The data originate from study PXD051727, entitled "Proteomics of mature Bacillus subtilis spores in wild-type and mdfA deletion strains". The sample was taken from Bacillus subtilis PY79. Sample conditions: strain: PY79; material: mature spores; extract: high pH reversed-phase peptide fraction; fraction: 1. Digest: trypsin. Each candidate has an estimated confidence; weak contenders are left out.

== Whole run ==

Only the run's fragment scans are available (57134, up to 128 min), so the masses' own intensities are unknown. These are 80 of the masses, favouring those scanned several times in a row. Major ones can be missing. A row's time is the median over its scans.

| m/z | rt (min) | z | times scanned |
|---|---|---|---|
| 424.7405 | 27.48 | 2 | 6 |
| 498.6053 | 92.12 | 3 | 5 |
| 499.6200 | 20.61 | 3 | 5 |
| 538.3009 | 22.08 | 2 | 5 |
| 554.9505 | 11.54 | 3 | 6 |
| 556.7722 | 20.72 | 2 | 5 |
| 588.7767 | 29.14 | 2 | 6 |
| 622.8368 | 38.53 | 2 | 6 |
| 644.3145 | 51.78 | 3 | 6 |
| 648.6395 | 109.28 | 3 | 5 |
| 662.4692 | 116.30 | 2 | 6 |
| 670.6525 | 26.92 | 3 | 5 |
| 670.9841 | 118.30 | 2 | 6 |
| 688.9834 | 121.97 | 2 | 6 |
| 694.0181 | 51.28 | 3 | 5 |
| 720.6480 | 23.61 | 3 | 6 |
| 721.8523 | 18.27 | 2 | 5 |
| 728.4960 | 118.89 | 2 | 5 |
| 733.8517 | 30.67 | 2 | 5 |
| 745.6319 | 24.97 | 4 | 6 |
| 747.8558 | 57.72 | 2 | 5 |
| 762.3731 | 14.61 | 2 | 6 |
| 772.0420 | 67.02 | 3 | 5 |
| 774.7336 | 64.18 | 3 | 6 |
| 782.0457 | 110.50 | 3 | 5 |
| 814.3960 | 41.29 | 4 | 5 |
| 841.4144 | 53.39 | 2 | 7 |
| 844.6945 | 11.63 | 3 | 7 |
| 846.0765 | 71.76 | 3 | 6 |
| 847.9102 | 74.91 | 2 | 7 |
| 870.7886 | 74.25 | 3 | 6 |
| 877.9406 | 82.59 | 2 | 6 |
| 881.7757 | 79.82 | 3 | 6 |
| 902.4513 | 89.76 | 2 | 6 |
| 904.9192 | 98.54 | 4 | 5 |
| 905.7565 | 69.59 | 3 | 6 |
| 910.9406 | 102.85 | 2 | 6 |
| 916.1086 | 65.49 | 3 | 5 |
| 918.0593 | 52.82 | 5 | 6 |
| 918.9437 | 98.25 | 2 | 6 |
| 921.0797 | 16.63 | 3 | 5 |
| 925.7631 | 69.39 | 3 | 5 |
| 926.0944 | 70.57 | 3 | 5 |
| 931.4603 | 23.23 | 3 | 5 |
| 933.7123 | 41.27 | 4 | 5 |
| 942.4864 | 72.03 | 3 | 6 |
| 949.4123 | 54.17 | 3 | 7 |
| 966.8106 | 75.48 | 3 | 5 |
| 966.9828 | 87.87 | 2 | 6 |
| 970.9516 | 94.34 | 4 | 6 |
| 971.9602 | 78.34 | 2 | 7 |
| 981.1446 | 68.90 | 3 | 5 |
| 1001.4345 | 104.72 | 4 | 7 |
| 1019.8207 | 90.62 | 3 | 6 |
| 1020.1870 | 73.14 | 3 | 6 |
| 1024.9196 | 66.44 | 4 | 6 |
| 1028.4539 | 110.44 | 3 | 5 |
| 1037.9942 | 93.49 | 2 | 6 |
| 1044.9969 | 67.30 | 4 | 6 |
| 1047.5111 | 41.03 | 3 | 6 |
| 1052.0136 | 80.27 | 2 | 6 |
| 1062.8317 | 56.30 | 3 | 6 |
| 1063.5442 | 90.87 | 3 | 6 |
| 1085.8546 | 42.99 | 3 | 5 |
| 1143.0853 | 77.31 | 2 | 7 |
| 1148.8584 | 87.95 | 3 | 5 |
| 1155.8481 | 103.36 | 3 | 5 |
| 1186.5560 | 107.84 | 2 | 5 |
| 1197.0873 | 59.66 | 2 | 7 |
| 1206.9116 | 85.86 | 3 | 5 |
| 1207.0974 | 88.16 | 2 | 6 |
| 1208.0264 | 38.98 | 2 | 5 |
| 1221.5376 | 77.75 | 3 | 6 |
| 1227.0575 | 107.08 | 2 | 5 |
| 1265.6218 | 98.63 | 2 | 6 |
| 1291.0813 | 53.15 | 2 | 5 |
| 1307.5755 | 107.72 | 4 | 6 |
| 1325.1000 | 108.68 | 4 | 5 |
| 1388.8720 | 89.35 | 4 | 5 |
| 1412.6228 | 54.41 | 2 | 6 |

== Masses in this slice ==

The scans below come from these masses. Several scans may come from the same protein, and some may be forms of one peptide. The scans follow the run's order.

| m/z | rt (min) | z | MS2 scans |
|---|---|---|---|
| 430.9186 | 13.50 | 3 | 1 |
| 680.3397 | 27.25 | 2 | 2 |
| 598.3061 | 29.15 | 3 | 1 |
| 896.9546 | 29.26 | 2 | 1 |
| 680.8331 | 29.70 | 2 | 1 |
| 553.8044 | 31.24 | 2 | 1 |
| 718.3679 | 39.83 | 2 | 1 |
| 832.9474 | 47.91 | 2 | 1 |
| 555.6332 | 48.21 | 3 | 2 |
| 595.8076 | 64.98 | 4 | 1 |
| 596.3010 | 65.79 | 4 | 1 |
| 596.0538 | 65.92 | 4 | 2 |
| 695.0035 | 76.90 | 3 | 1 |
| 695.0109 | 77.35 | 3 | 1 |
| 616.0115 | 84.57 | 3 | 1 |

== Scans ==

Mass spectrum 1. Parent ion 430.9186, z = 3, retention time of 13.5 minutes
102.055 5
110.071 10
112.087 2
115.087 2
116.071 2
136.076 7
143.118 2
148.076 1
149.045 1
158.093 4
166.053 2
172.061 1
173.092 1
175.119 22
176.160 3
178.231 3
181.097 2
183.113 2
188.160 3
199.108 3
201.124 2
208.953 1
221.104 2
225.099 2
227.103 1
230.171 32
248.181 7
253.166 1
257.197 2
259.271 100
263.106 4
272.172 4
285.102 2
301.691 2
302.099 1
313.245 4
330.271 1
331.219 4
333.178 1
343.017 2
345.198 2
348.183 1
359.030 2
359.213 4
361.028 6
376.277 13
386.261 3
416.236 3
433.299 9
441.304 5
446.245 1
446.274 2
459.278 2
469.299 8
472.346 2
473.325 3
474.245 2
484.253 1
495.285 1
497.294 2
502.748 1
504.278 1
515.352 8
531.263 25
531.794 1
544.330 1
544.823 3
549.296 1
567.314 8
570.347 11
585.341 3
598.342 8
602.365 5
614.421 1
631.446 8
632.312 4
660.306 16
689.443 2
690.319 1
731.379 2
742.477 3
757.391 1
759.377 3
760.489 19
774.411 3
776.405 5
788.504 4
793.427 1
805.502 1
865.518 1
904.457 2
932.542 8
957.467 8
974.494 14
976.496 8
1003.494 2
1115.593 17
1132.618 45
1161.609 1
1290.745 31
Best match: (tmt)-EGDEVK(tmt)R
Posterior probability: 0.99
Close rivals: nothing close
From: ATP synthase subunit alpha (atpA, P37808)
Annotation:
102.055  E immonium
112.087  R-NH3 immonium
158.093  y1-NH3+
175.119  y1+
230.171  intact tag
302.099  int GDE
331.219  a1+
359.213  b1+
416.236  b2+
515.352  y2-NH3+
531.263  b3+
614.421  y3-NH3+
631.446  y3+
632.312  a4+
660.306  b4+
731.379  a5+
742.477  y4-H2O+
759.377  b5+
760.489  y4+
932.542  y6+
1290.745  p+

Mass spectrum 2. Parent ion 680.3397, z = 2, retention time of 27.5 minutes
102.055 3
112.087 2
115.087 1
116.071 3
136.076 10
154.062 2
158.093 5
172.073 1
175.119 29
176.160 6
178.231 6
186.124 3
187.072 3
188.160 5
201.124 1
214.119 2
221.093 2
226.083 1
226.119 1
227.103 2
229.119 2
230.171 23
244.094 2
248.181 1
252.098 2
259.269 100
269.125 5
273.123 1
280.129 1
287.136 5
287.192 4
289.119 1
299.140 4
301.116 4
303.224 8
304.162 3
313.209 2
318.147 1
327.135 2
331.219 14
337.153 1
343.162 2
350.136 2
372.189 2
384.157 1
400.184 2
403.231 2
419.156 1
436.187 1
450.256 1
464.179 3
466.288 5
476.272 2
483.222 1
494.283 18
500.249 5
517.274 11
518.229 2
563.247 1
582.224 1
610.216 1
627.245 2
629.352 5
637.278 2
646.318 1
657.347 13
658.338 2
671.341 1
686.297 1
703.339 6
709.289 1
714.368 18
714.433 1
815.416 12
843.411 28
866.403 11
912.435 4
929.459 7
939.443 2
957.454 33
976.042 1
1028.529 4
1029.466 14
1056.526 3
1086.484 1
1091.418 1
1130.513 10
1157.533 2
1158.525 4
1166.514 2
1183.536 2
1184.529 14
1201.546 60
Best match: (tmt)-TYYGENVER
Posterior probability: 0.99
Close rivals: nothing close
From: Uncharacterized FAD-linked oxidoreductase YgaK (ygaK, Q796Y5)
Annotation:
102.055  E immonium
112.087  R-NH3 immonium
136.076  Y immonium
158.093  y1-NH3+
175.119  y1+
186.124  int NV-CO
187.072  int GE
201.124  int VE-CO
214.119  int NV
221.093  int YG
226.083  int EN-H2O
229.119  int VE
230.171  intact tag
244.094  int EN
287.136  y2-NH3+
299.140  int YY-CO
301.116  int GEN
303.224  a1+
304.162  y2+
327.135  int YY
331.219  b1+
343.162  int ENV
350.136  int YGE
384.157  int YYG
400.184  int GENV
403.231  y3+
464.179  int YGEN
466.288  a2+
476.272  b2-H2O+
494.283  b2+
500.249  y4-NH3+
517.274  y4+
629.352  a3+
646.318  y5+
657.347  b3+
671.341  p-H2O++
703.339  y6+
714.368  b4+
815.416  a5+
843.411  b5+
866.403  y7+
929.459  a6+
939.443  b6-H2O+
957.454  b6+
1028.529  a7+
1029.466  y8+
1056.526  b7+

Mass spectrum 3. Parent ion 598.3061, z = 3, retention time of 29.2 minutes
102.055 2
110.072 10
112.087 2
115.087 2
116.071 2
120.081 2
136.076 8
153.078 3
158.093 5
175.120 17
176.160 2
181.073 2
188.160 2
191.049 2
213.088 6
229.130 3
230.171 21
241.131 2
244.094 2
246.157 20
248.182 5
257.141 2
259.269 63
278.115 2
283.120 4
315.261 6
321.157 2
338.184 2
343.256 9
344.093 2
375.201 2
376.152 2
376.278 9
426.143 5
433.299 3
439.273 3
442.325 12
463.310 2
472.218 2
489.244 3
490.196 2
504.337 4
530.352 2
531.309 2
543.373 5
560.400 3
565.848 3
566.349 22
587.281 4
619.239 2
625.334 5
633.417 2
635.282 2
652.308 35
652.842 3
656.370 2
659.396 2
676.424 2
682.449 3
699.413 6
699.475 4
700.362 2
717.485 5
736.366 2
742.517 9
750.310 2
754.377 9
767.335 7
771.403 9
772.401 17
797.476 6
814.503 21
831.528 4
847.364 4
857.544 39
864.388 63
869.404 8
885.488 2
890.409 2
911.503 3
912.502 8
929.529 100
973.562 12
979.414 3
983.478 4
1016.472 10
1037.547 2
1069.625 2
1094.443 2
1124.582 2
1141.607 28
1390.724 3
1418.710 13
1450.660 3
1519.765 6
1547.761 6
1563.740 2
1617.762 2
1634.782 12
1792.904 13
Best match: (tmt)-IVTRDDPDYNEAR
Posterior probability: 0.99
Close rivals: nothing close
From: Uncharacterized FAD-linked oxidoreductase YgaK (ygaK, Q796Y5)
Annotation:
102.055  E immonium
112.087  R-NH3 immonium
136.076  Y immonium
158.093  y1-NH3+
175.120  y1+
213.088  int DP
229.130  y2-NH3+
230.171  intact tag
244.094  int NE
246.157  y2+
278.115  int YN
315.261  a1+
343.256  b1+
375.201  y3+
376.152  int PDY
442.325  b2+
472.218  y4-NH3+
489.244  y4+
490.196  int PDYN
543.373  b3+
619.239  int PDYNE
635.282  y5-NH3+
652.308  y5+
652.842  b9++
682.449  b4-NH3+
699.475  b4+
750.310  y6-NH3+
767.335  y6+
797.476  b5-NH3+
814.503  b5+
847.364  y7-NH3+
864.388  y7+
912.502  b6-NH3+
929.529  b6+
979.414  y8+
1094.443  y9+
1124.582  b8-NH3+
1141.607  b8+
1390.724  a10+
1418.710  b10+
1450.660  y12+
1519.765  a11+
1547.761  b11+
1792.904  p+

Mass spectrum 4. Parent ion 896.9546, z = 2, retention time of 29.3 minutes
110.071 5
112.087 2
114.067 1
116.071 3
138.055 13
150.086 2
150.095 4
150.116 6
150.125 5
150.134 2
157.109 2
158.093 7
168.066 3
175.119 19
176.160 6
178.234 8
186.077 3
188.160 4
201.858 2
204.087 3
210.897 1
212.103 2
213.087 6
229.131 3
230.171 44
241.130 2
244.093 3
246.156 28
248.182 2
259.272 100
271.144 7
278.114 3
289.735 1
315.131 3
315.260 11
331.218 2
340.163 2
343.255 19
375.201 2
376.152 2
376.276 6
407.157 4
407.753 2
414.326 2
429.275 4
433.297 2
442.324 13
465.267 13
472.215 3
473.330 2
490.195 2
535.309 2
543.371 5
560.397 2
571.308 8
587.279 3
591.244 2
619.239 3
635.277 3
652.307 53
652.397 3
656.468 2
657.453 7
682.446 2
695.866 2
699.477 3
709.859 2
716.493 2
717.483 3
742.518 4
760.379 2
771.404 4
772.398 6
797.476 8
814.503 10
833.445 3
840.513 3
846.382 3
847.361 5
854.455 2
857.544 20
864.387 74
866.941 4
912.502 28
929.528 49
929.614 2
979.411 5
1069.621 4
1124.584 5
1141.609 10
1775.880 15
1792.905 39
The same neutral mass as scan 3, in a different charge state and at about the same time. Recurring here: that scan's b6+, b8+, y1+, y2+, y3+, y5+, y7+ and y8+.
Best match: (tmt)-IVTRDDPDYNEAR
Posterior probability: 0.99
Close rivals: nothing close
From: Uncharacterized FAD-linked oxidoreductase YgaK (ygaK, Q796Y5)
Annotation:
112.087  R-NH3 immonium
157.109  y1-H2O+
158.093  y1-NH3+
175.119  y1+
213.087  int DP
229.131  y2-NH3+
230.171  intact tag
244.093  int NE
246.156  y2+
278.114  int YN
315.131  int NEA
315.260  a1+
343.255  b1+
375.201  y3+
376.152  int PDY
407.157  int YNE
414.326  a2+
442.324  b2+
465.267  b6++
472.215  y4-NH3+
490.195  int PDYN
543.371  b3+
571.308  b8++
619.239  int PDYNE
635.277  y5-NH3+
652.307  y5+
682.446  b4-NH3+
699.477  b4+
709.859  b10++
797.476  b5-NH3+
814.503  b5+
846.382  y7-H2O+
847.361  y7-NH3+
864.387  y7+
912.502  b6-NH3+
929.528  b6+
979.411  y8+
1124.584  b8-NH3+
1141.609  b8+
1792.905  p+

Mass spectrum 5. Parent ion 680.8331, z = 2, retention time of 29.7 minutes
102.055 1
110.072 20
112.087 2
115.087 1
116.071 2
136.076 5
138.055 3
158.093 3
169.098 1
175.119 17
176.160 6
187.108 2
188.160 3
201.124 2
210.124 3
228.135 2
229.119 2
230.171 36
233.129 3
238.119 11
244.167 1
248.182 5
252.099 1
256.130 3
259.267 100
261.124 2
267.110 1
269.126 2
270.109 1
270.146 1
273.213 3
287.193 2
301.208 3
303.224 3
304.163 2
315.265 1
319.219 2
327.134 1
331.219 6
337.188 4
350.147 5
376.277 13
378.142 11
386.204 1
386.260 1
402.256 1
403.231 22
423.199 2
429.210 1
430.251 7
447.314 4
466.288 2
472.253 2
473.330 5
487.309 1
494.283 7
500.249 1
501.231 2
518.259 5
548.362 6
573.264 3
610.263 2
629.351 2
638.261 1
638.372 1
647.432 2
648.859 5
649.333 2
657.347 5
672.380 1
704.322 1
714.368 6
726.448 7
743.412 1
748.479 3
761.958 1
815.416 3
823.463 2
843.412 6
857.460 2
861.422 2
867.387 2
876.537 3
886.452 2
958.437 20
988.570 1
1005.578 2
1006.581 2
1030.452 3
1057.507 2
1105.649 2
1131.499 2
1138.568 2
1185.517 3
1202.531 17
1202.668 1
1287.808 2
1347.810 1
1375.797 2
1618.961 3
Relative to scan 2, this peptide measures about 0.99 Da heavier. The peaks in common include that scan's b1+, b2+, b3+, b4+, b5+, y1+, y2+ and y3+. Moved by the same mass: scan 2's b6+ to 958.437, b7+ to 1057.507, y4+ to 518.259, y6+ to 704.322, y7+ to 867.387.
Best match: (tmt)-TYYGEN(deam)VER
Posterior probability: 0.99
Close rivals: nothing close
From: Uncharacterized FAD-linked oxidoreductase YgaK (ygaK, Q796Y5)
Annotation:
102.055  E immonium
112.087  R-NH3 immonium
136.076  Y immonium
158.093  y1-NH3+
175.119  y1+
230.171  intact tag
303.224  a1+
304.163  y2+
331.219  b1+
386.204  y3-NH3+
403.231  y3+
466.288  a2+
494.283  b2+
500.249  y4-H2O+
501.231  y4-NH3+
518.259  y4+
629.351  a3+
657.347  b3+
704.322  y6+
714.368  b4+
815.416  a5+
843.412  b5+
867.387  y7+
958.437  b6+
1030.452  y8+
1057.507  b7+

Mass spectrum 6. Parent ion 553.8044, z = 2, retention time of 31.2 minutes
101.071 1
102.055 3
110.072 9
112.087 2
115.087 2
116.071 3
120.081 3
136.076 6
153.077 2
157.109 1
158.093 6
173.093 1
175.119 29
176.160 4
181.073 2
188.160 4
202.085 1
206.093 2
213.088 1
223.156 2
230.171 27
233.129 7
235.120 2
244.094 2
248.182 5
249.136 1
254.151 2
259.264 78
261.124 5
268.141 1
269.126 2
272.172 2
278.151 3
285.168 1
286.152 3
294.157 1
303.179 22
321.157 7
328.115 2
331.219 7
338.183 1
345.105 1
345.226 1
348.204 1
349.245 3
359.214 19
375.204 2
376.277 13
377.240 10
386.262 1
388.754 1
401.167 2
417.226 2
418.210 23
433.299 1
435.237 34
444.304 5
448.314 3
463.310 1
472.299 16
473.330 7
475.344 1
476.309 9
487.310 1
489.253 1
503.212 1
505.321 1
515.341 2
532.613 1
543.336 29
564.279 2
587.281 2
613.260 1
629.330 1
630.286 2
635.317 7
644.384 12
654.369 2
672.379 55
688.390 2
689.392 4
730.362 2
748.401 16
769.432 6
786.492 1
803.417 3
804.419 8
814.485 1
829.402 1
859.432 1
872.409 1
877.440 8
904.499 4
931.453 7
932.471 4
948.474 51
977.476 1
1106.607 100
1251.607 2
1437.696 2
Best match: (tmt)-ELYEAPR
Posterior probability: 0.25
Close rivals: nothing close
From: XkdN (B4122_2512, A0A0D1KVX4), if the peptide is right
Annotation:
102.055  E immonium
112.087  R-NH3 immonium
136.076  Y immonium
157.109  y1-H2O+
158.093  y1-NH3+
175.119  y1+
230.171  intact tag
272.172  y2+
331.219  a1+
359.214  b1+
444.304  a2+
472.299  b2+
635.317  y5+
748.401  y6+
1106.607  p+

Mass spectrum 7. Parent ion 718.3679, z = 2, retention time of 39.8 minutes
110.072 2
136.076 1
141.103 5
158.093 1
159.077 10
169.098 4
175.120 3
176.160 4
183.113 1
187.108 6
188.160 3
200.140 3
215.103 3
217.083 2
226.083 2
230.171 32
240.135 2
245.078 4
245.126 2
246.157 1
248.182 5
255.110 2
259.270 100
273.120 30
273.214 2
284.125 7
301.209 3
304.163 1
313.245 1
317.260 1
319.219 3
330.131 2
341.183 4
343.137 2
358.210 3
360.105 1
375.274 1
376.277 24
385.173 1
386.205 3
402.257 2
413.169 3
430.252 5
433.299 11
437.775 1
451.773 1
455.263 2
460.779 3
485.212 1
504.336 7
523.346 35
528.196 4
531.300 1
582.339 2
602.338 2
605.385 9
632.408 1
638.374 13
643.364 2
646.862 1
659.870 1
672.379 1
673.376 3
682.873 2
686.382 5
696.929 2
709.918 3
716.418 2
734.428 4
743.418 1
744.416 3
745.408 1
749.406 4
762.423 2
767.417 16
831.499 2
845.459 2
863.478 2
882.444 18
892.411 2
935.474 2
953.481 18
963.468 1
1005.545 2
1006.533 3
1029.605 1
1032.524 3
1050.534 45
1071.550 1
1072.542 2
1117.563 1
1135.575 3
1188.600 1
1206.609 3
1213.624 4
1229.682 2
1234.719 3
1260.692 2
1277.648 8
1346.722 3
Best match: TGNLPADEDFK(tmt)
Posterior probability: 0.99
Close rivals: nothing close
From: ATP synthase subunit alpha (atpA, P37808)
Annotation:
141.103  int PA-CO
159.077  b2+
169.098  int PA
217.083  int DE-CO
230.171  intact tag
245.078  int DE
245.126  a3+
255.110  b3-H2O+
273.120  b3+
284.125  int PAD
358.210  a4+
360.105  int DED
376.277  y1+
386.205  b4+
413.169  int PADE
523.346  y2+
528.196  int PADED
638.374  y3+
749.406  y4-H2O+
767.417  y4+
882.444  y5+
935.474  y6-H2O+
953.481  y6+
1032.524  y7-H2O+
1050.534  y7+

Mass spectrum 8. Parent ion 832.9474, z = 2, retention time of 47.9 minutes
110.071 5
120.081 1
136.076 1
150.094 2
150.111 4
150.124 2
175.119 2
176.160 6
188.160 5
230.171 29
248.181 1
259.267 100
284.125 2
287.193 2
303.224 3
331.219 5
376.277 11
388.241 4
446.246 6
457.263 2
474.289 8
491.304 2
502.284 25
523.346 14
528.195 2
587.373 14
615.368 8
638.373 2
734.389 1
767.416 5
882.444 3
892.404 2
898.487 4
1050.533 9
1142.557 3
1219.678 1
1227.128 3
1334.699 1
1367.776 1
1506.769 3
Relative to scan 7, this peptide measures about 229.16 Da heavier. Recurring here: scan 7's y1+, y2+, y3+, y4+, y5+ and y7+. Moved by the same mass: scan 7's b2+ to 388.241, b3+ to 502.284, b4+ to 615.368.
Best match: (tmt)-TGNLPADEDFK(tmt)
Posterior probability: 0.99
Close rivals: nothing close
From: ATP synthase subunit alpha (atpA, P37808)
Annotation:
120.081  F immonium
230.171  intact tag
284.125  int PAD
303.224  a1+
331.219  b1+
376.277  y1+
388.241  b2+
474.289  a3+
502.284  b3+
523.346  y2+
528.195  int PADED
587.373  a4+
615.368  b4+
638.373  y3+
767.416  y4+
882.444  y5+
898.487  b7+
1050.533  y7+
1142.557  b9+

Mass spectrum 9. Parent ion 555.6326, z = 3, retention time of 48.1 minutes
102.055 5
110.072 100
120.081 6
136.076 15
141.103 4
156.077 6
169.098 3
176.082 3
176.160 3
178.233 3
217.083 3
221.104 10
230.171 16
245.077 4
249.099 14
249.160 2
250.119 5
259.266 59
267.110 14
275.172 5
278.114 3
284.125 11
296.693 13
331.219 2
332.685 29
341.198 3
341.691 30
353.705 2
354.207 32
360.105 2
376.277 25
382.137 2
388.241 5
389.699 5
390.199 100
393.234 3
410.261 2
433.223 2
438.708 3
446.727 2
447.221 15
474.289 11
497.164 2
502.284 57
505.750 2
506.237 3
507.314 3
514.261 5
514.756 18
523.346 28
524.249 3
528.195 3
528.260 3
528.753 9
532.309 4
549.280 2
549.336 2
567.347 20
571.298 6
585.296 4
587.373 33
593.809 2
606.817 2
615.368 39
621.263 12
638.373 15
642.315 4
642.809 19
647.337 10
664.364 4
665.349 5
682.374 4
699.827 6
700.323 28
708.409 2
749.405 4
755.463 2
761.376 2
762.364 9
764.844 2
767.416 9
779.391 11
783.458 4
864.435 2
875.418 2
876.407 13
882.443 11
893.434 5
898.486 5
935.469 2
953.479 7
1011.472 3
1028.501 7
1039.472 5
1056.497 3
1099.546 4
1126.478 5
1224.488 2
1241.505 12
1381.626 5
Same neutral mass as scan 8, in a different charge state and at about the same time. Recurring here: that scan's b3+, b4+, b7+, y1+, y2+, y3+, y4+ and y5+.
Best match: (tmt)-TGNLPADEDFK(tmt)
Posterior probability: 0.99
Close rivals: nothing close
From: ATP synthase subunit alpha (atpA, P37808)
Annotation:
102.055  E immonium
120.081  F immonium
230.171  intact tag
284.125  int PAD
331.219  b1+
360.105  int DED
376.277  y1+
388.241  b2+
474.289  a3+
502.284  b3+
523.346  y2+
528.195  int PADED
587.373  a4+
615.368  b4+
638.373  y3+
749.405  y4-H2O+
755.463  a6+
767.416  y4+
783.458  b6+
864.435  y5-H2O+
882.443  y5+
898.486  b7+
935.469  y6-H2O+
953.479  y6+

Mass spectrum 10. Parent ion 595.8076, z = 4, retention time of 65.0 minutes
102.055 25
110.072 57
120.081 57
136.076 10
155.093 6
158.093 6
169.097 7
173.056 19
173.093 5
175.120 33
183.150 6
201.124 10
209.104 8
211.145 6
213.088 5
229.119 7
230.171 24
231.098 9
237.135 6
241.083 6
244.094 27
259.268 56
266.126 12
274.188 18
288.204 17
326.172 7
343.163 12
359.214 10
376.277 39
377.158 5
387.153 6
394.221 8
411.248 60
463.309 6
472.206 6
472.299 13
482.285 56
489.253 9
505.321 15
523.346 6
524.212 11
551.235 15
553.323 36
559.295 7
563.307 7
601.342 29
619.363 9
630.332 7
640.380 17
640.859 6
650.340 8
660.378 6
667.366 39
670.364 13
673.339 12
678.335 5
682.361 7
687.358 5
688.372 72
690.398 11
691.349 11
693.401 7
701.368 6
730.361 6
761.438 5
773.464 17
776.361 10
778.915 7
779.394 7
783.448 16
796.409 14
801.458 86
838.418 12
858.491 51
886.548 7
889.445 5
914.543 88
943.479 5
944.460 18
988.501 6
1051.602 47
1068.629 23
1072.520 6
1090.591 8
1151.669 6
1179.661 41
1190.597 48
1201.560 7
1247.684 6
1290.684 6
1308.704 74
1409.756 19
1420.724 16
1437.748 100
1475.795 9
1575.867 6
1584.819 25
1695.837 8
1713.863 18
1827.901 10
Best match: (tmt)-ELESLIHQEEFENAAHVR
Posterior probability: 0.99
Close rivals: nothing close
From: Protein-arginine kinase activator protein (mcsA, P37569)
Annotation:
102.055  E immonium
110.072  H immonium
120.081  F immonium
158.093  y1-NH3+
175.120  y1+
201.124  int SL
209.104  int AH
230.171  intact tag
237.135  int HV
244.094  int EN
266.126  int HQ
274.188  y2+
359.214  b1+
387.153  int QEE
394.221  y3-NH3+
411.248  y3+
472.299  b2+
482.285  y4+
524.212  int HQEE
553.323  y5+
601.342  b3+
650.340  y6-NH3+
660.378  a4+
667.366  y6+
670.364  b4-H2O+
688.372  b4+
773.464  a5+
783.448  b5-H2O+
796.409  y7+
801.458  b5+
838.418  y14-NH3++
886.548  a6+
914.543  b6+
943.479  y8+
1051.602  b7+
1072.520  y9+
1151.669  a8+
1179.661  b8+
1201.560  y10+
1290.684  b9-H2O+
1308.704  b9+
1409.756  a10+
1420.724  b10-NH3+
1437.748  b10+
1584.819  b11+
1695.837  b12-H2O+
1713.863  b12+
1827.901  b13+

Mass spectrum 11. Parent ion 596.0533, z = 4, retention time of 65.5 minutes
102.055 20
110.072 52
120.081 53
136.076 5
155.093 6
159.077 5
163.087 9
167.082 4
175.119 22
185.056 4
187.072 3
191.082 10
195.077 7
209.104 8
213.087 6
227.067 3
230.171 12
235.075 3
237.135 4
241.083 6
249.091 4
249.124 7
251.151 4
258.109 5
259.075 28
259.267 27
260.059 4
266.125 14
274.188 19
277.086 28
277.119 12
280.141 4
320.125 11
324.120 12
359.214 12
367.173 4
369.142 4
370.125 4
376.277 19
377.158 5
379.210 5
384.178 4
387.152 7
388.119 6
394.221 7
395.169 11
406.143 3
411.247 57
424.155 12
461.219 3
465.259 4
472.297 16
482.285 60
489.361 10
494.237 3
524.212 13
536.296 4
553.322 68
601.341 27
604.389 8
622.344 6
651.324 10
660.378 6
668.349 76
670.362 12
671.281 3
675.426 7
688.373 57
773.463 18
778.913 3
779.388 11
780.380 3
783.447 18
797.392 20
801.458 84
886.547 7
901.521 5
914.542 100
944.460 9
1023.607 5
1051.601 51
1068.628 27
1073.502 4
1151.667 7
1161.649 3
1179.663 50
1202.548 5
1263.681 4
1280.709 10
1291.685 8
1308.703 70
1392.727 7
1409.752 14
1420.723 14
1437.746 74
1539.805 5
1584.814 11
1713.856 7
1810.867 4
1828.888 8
Compared with scan 10, this peptide measures about 0.98 Da heavier. Recurring here: that scan's b10+, b11+, b12+, y1+, y2+, y3+, y4+ and y5+. Shifted by that mass: scan 10's b13+ to 1828.888, y6+ to 668.349, y7+ to 797.392, y8+ to 944.460, y9+ to 1073.502.
Best match: (tmt)-ELESLIHQEEFEN(deam)AAHVR
Posterior probability: 0.99
Close rivals: nothing close
From: Protein-arginine kinase activator protein (mcsA, P37569)
Annotation:
102.055  E immonium
110.072  H immonium
120.081  F immonium
159.077  int N(deam)A-CO
175.119  y1+
187.072  int N(deam)A
209.104  int AH
230.171  intact tag
237.135  int HV
249.124  int EF-CO
251.151  int IH
258.109  int QE
266.125  int HQ
274.188  y2+
277.119  int EF
280.141  int AAH
359.214  b1+
369.142  int QEE-H2O
377.158  int HQE-H2O
379.210  int IHQ
387.152  int QEE
394.221  y3-NH3+
395.169  int HQE
411.247  y3+
465.259  y4-NH3+
472.297  b2+
482.285  y4+
524.212  int HQEE
536.296  y5-NH3+
553.322  y5+
601.341  b3+
651.324  y6-NH3+
660.378  a4+
668.349  y6+
670.362  b4-H2O+
688.373  b4+
773.463  a5+
779.388  y7-H2O+
783.447  b5-H2O+
797.392  y7+
801.458  b5+
886.547  a6+
914.542  b6+
944.460  y8+
1023.607  a7+
1051.601  b7+
1073.502  y9+
1151.667  a8+
1161.649  b8-H2O+
1179.663  b8+
1202.548  y10+
1280.709  a9+
1291.685  b9-NH3+
1308.703  b9+
1409.752  a10+
1420.723  b10-NH3+
1437.746  b10+
1584.814  b11+
1713.856  b12+
1810.867  b13-H2O+
1828.888  b13+

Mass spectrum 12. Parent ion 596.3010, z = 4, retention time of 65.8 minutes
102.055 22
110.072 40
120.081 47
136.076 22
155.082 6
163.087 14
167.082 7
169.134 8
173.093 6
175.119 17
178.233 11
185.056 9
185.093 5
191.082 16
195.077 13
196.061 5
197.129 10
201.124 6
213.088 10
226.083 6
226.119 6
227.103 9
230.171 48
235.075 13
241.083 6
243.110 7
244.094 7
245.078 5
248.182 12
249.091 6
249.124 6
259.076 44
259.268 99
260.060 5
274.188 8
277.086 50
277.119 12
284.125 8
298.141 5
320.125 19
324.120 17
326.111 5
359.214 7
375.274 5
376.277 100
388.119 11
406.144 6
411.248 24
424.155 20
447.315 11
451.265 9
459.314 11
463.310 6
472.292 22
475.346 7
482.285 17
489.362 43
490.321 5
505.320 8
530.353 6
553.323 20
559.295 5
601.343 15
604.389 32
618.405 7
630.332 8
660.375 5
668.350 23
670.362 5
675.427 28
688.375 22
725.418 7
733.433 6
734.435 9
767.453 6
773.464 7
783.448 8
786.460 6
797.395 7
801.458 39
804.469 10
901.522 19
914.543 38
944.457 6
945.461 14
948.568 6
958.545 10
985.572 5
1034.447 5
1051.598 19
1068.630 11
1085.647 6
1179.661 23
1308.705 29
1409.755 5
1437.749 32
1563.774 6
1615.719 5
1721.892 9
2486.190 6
Best match: (tmt)-ELESLIHQEEFEN(deam)AAHVR via the M+1 peak
Posterior probability: 0.90
Close rivals: nothing close
From: Protein-arginine kinase activator protein (mcsA, P37569)
Annotation:
102.055  E immonium
110.072  H immonium
120.081  F immonium
175.119  y1+
230.171  intact tag
274.188  y2+
359.214  b1+
411.248  y3+
451.265  int SLIH
482.285  y4+
553.323  y5+
601.343  b3+
660.375  a4+
668.350  y6+
670.362  b4-H2O+
688.375  b4+
773.464  a5+
783.448  b5-H2O+
797.395  y7+
801.458  b5+
914.543  b6+
944.457  y8+
945.461  y8+ isotope
1051.598  b7+
1179.661  b8+
1308.705  b9+
1409.755  a10+
1437.749  b10+

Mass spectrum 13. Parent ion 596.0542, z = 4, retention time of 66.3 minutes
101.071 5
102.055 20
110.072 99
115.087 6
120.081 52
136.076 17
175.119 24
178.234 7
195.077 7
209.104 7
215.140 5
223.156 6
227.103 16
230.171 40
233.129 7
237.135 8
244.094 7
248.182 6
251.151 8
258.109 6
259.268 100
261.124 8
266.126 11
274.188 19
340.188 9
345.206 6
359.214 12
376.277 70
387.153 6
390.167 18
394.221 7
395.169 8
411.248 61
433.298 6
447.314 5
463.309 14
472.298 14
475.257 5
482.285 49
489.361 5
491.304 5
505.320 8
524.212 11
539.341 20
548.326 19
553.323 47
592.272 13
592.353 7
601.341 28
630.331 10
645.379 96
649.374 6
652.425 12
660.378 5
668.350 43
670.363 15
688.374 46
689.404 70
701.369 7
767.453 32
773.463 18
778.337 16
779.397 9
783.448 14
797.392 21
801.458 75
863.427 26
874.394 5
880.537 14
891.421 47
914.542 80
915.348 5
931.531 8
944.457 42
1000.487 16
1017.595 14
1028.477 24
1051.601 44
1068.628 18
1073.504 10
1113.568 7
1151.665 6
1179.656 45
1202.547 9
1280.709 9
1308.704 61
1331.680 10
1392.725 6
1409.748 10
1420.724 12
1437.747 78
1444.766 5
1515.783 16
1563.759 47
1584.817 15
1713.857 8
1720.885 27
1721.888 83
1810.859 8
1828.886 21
Same precursor as scan 11. The peaks in common include that scan's y3+, y4+, y5+, y6+, y7+, y8+, y9+ and y10+.
Best match: (tmt)-ELESLIHQEEFEN(deam)AAHVR
Posterior probability: 0.99
Close rivals: nothing close
From: Protein-arginine kinase activator protein (mcsA, P37569)
Annotation:
101.071  Q immonium
102.055  E immonium
110.072  H immonium
120.081  F immonium
175.119  y1+
209.104  int AH
223.156  int IH-CO
230.171  intact tag
237.135  int HV
251.151  int IH
258.109  int QE
266.126  int HQ
274.188  y2+
359.214  b1+
387.153  int QEE
394.221  y3-NH3+
395.169  int HQE
411.248  y3+
472.298  b2+
482.285  y4+
524.212  int HQEE
553.323  y5+
601.341  b3+
660.378  a4+
668.350  y6+
670.363  b4-H2O+
688.374  b4+
773.463  a5+
783.448  b5-H2O+
797.392  y7+
801.458  b5+
914.542  b6+
944.457  y8+
1051.601  b7+
1073.504  y9+
1151.665  a8+
1179.656  b8+
1202.547  y10+
1280.709  a9+
1308.704  b9+
1409.748  a10+
1420.724  b10-NH3+
1437.747  b10+
1584.817  b11+
1713.857  b12+
1810.859  b13-H2O+
1828.886  b13+

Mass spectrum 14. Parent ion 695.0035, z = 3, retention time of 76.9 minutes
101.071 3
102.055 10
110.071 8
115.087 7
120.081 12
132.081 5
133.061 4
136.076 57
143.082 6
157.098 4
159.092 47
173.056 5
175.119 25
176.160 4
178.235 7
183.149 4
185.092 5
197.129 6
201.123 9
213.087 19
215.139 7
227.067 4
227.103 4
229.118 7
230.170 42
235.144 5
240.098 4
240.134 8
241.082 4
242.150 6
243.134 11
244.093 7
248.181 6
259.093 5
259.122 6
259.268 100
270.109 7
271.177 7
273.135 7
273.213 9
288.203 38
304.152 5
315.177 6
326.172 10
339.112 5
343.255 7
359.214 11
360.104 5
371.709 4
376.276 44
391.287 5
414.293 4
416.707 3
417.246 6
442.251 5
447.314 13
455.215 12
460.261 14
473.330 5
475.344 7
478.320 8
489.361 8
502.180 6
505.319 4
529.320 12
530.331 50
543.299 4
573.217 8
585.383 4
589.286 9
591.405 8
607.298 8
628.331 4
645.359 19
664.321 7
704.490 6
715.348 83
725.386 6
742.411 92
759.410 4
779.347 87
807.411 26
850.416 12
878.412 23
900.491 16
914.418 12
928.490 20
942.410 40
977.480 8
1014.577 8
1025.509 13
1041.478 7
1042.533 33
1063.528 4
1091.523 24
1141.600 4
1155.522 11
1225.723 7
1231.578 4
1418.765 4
Best match: (tmt)-ETM(ox)GDYVNWPDIEIR
Posterior probability: 0.99
Close rivals: nothing close
From: Uncharacterized FAD-linked oxidoreductase YgaK (ygaK, Q796Y5)
Annotation:
102.055  E immonium
136.076  Y immonium
159.092  W immonium
173.056  int GD
175.119  y1+
185.092  int PD-CO
201.123  int DI-CO
213.087  int PD
215.139  int IE-CO
229.118  int DI
230.170  intact tag
243.134  int IE
271.177  y2-NH3+
288.203  y2+
326.172  int PDI
359.214  b1+
371.709  y6++
417.246  y3+
442.251  b2-H2O+
455.215  int PDIE
460.261  b2+
530.331  y4+
543.299  b3-CH4SO+
589.286  b3-H2O+
607.298  b3+
628.331  y5-NH3+
645.359  y5+
664.321  b4+
715.348  b5-CH4SO+
725.386  y6-NH3+
742.411  y6+
779.347  b5+
878.412  b6-CH4SO+
914.418  a6+
928.490  y7+
942.410  b6+
977.480  b7-CH4SO+
1025.509  y8-NH3+
1041.478  b7+
1042.533  y8+
1091.523  b8-CH4SO+
1141.600  y9+
1155.522  b8+

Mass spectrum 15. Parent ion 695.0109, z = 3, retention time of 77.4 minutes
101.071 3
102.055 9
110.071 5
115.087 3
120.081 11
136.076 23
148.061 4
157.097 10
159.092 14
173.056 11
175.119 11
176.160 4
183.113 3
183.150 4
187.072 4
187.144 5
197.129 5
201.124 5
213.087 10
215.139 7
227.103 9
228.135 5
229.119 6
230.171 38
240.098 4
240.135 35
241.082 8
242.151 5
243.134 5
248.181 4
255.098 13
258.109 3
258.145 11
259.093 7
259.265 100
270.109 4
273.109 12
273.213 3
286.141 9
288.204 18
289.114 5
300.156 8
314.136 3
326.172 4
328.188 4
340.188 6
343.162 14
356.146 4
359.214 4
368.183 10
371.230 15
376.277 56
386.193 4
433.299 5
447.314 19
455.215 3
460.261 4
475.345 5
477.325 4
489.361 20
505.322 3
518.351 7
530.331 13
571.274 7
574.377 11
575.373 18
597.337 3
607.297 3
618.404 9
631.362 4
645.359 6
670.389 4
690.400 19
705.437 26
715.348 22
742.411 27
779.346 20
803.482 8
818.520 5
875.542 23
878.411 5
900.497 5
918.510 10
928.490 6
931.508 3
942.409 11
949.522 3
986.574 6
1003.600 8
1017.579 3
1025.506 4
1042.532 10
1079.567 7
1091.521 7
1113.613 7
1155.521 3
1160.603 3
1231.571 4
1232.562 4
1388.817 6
Same precursor as scan 14 and at about the same time. Recurring here: that scan's b8+, y1+, y2+, y4+, y5+, y6+, y7+ and y8+.
Best match: (tmt)-ETM(ox)GDYVNWPDIEIR
Posterior probability: 0.90
Close rivals: nothing close
From: Uncharacterized FAD-linked oxidoreductase YgaK (ygaK, Q796Y5)
Annotation:
102.055  E immonium
136.076  Y immonium
159.092  W immonium
175.119  y1+
230.171  intact tag
288.204  y2+
359.214  b1+
460.261  b2+
530.331  y4+
607.297  b3+
645.359  y5+
715.348  b5-CH4SO+
742.411  y6+
779.346  b5+
878.411  b6-CH4SO+
928.490  y7+
942.409  b6+
1025.506  y8-NH3+
1042.532  y8+
1091.521  b8-CH4SO+
1155.521  b8+

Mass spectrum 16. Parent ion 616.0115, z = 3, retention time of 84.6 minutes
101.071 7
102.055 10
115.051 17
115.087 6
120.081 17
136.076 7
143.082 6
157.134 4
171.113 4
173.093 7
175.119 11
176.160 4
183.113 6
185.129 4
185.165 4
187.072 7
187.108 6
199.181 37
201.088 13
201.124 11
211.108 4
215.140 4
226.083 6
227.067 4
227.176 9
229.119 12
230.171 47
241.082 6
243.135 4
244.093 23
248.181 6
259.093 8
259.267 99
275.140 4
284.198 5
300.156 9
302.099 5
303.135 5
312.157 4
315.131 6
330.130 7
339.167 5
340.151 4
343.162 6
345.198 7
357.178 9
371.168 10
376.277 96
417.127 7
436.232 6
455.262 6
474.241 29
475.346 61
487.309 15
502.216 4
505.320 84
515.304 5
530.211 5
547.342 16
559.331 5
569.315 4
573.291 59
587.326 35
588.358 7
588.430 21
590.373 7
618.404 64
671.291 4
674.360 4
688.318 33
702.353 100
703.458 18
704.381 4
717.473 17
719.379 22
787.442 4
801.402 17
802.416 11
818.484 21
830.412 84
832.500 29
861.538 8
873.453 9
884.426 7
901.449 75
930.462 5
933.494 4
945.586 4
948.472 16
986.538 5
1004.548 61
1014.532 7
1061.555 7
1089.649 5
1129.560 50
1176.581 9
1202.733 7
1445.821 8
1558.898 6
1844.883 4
Best match: (tmt)-DELDQALDVIEK(tmt)
Posterior probability: 0.99
Close rivals: nothing close
From: 8-amino-7-oxononanoate synthase 1 (kbl, O31777)
Annotation:
101.071  Q immonium
102.055  E immonium
157.134  int AL-CO
185.129  int AL
201.124  int LD-CO
215.140  int EL-CO
229.119  int LD
230.171  intact tag
243.135  int EL
244.093  int DQ
300.156  int ALD
315.131  int DQA
345.198  b1+
357.178  int LDQ
376.277  y1+
474.241  b2+
487.309  y2-H2O+
505.320  y2+
559.331  a3+
569.315  b3-H2O+
587.326  b3+
618.404  y3+
674.360  a4+
702.353  b4+
717.473  y4+
802.416  a5+
830.412  b5+
832.500  y5+
873.453  a6+
884.426  b6-NH3+
901.449  b6+
945.586  y6+
986.538  a7+
1014.532  b7+
1129.560  b8+

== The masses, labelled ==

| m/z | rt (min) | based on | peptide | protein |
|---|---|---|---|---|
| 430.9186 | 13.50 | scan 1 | (tmt)-EGDEVK(tmt)R | atpA |
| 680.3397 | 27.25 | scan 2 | (tmt)-TYYGENVER | ygaK |
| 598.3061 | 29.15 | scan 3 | (tmt)-IVTRDDPDYNEAR | ygaK |
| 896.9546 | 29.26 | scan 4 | (tmt)-IVTRDDPDYNEAR | ygaK |
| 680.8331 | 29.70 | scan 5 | (tmt)-TYYGEN(deam)VER | ygaK |
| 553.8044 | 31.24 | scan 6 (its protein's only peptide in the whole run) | (tmt)-ELYEAPR (only a guess) | XkdN (A0A0D1KVX4), if the peptide is right (rests on one peptide) |
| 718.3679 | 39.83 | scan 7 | TGNLPADEDFK(tmt) | atpA |
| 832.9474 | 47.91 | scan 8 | (tmt)-TGNLPADEDFK(tmt) | atpA |
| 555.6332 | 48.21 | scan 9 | (tmt)-TGNLPADEDFK(tmt) | atpA |
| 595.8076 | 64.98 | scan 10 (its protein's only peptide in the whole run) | (tmt)-ELESLIHQEEFENAAHVR | mcsA (rests on one peptide) |
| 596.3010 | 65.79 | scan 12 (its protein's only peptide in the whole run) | (tmt)-ELESLIHQEEFEN(deam)AAHVR via the M+1 peak | mcsA (rests on one peptide) |
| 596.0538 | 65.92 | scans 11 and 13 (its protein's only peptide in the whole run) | (tmt)-ELESLIHQEEFEN(deam)AAHVR | mcsA (rests on one peptide) |
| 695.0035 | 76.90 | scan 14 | (tmt)-ETM(ox)GDYVNWPDIEIR | ygaK |
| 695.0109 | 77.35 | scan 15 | (tmt)-ETM(ox)GDYVNWPDIEIR | ygaK |
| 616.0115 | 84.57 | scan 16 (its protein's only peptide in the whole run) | (tmt)-DELDQALDVIEK(tmt) | kbl (rests on one peptide) |

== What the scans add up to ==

- Scans 1, 7, 8 and 9: 2 peptides of ATP synthase subunit alpha (atpA, P37808). These scans cover residues 84-90 and 478-488 of its 502 residues.
- Scans 2, 3, 4, 5, 14 and 15: 3 peptides of Uncharacterized FAD-linked oxidoreductase YgaK (ygaK, Q796Y5). These scans cover residues 10-22, 395-409 and 414-422 of its 451 residues.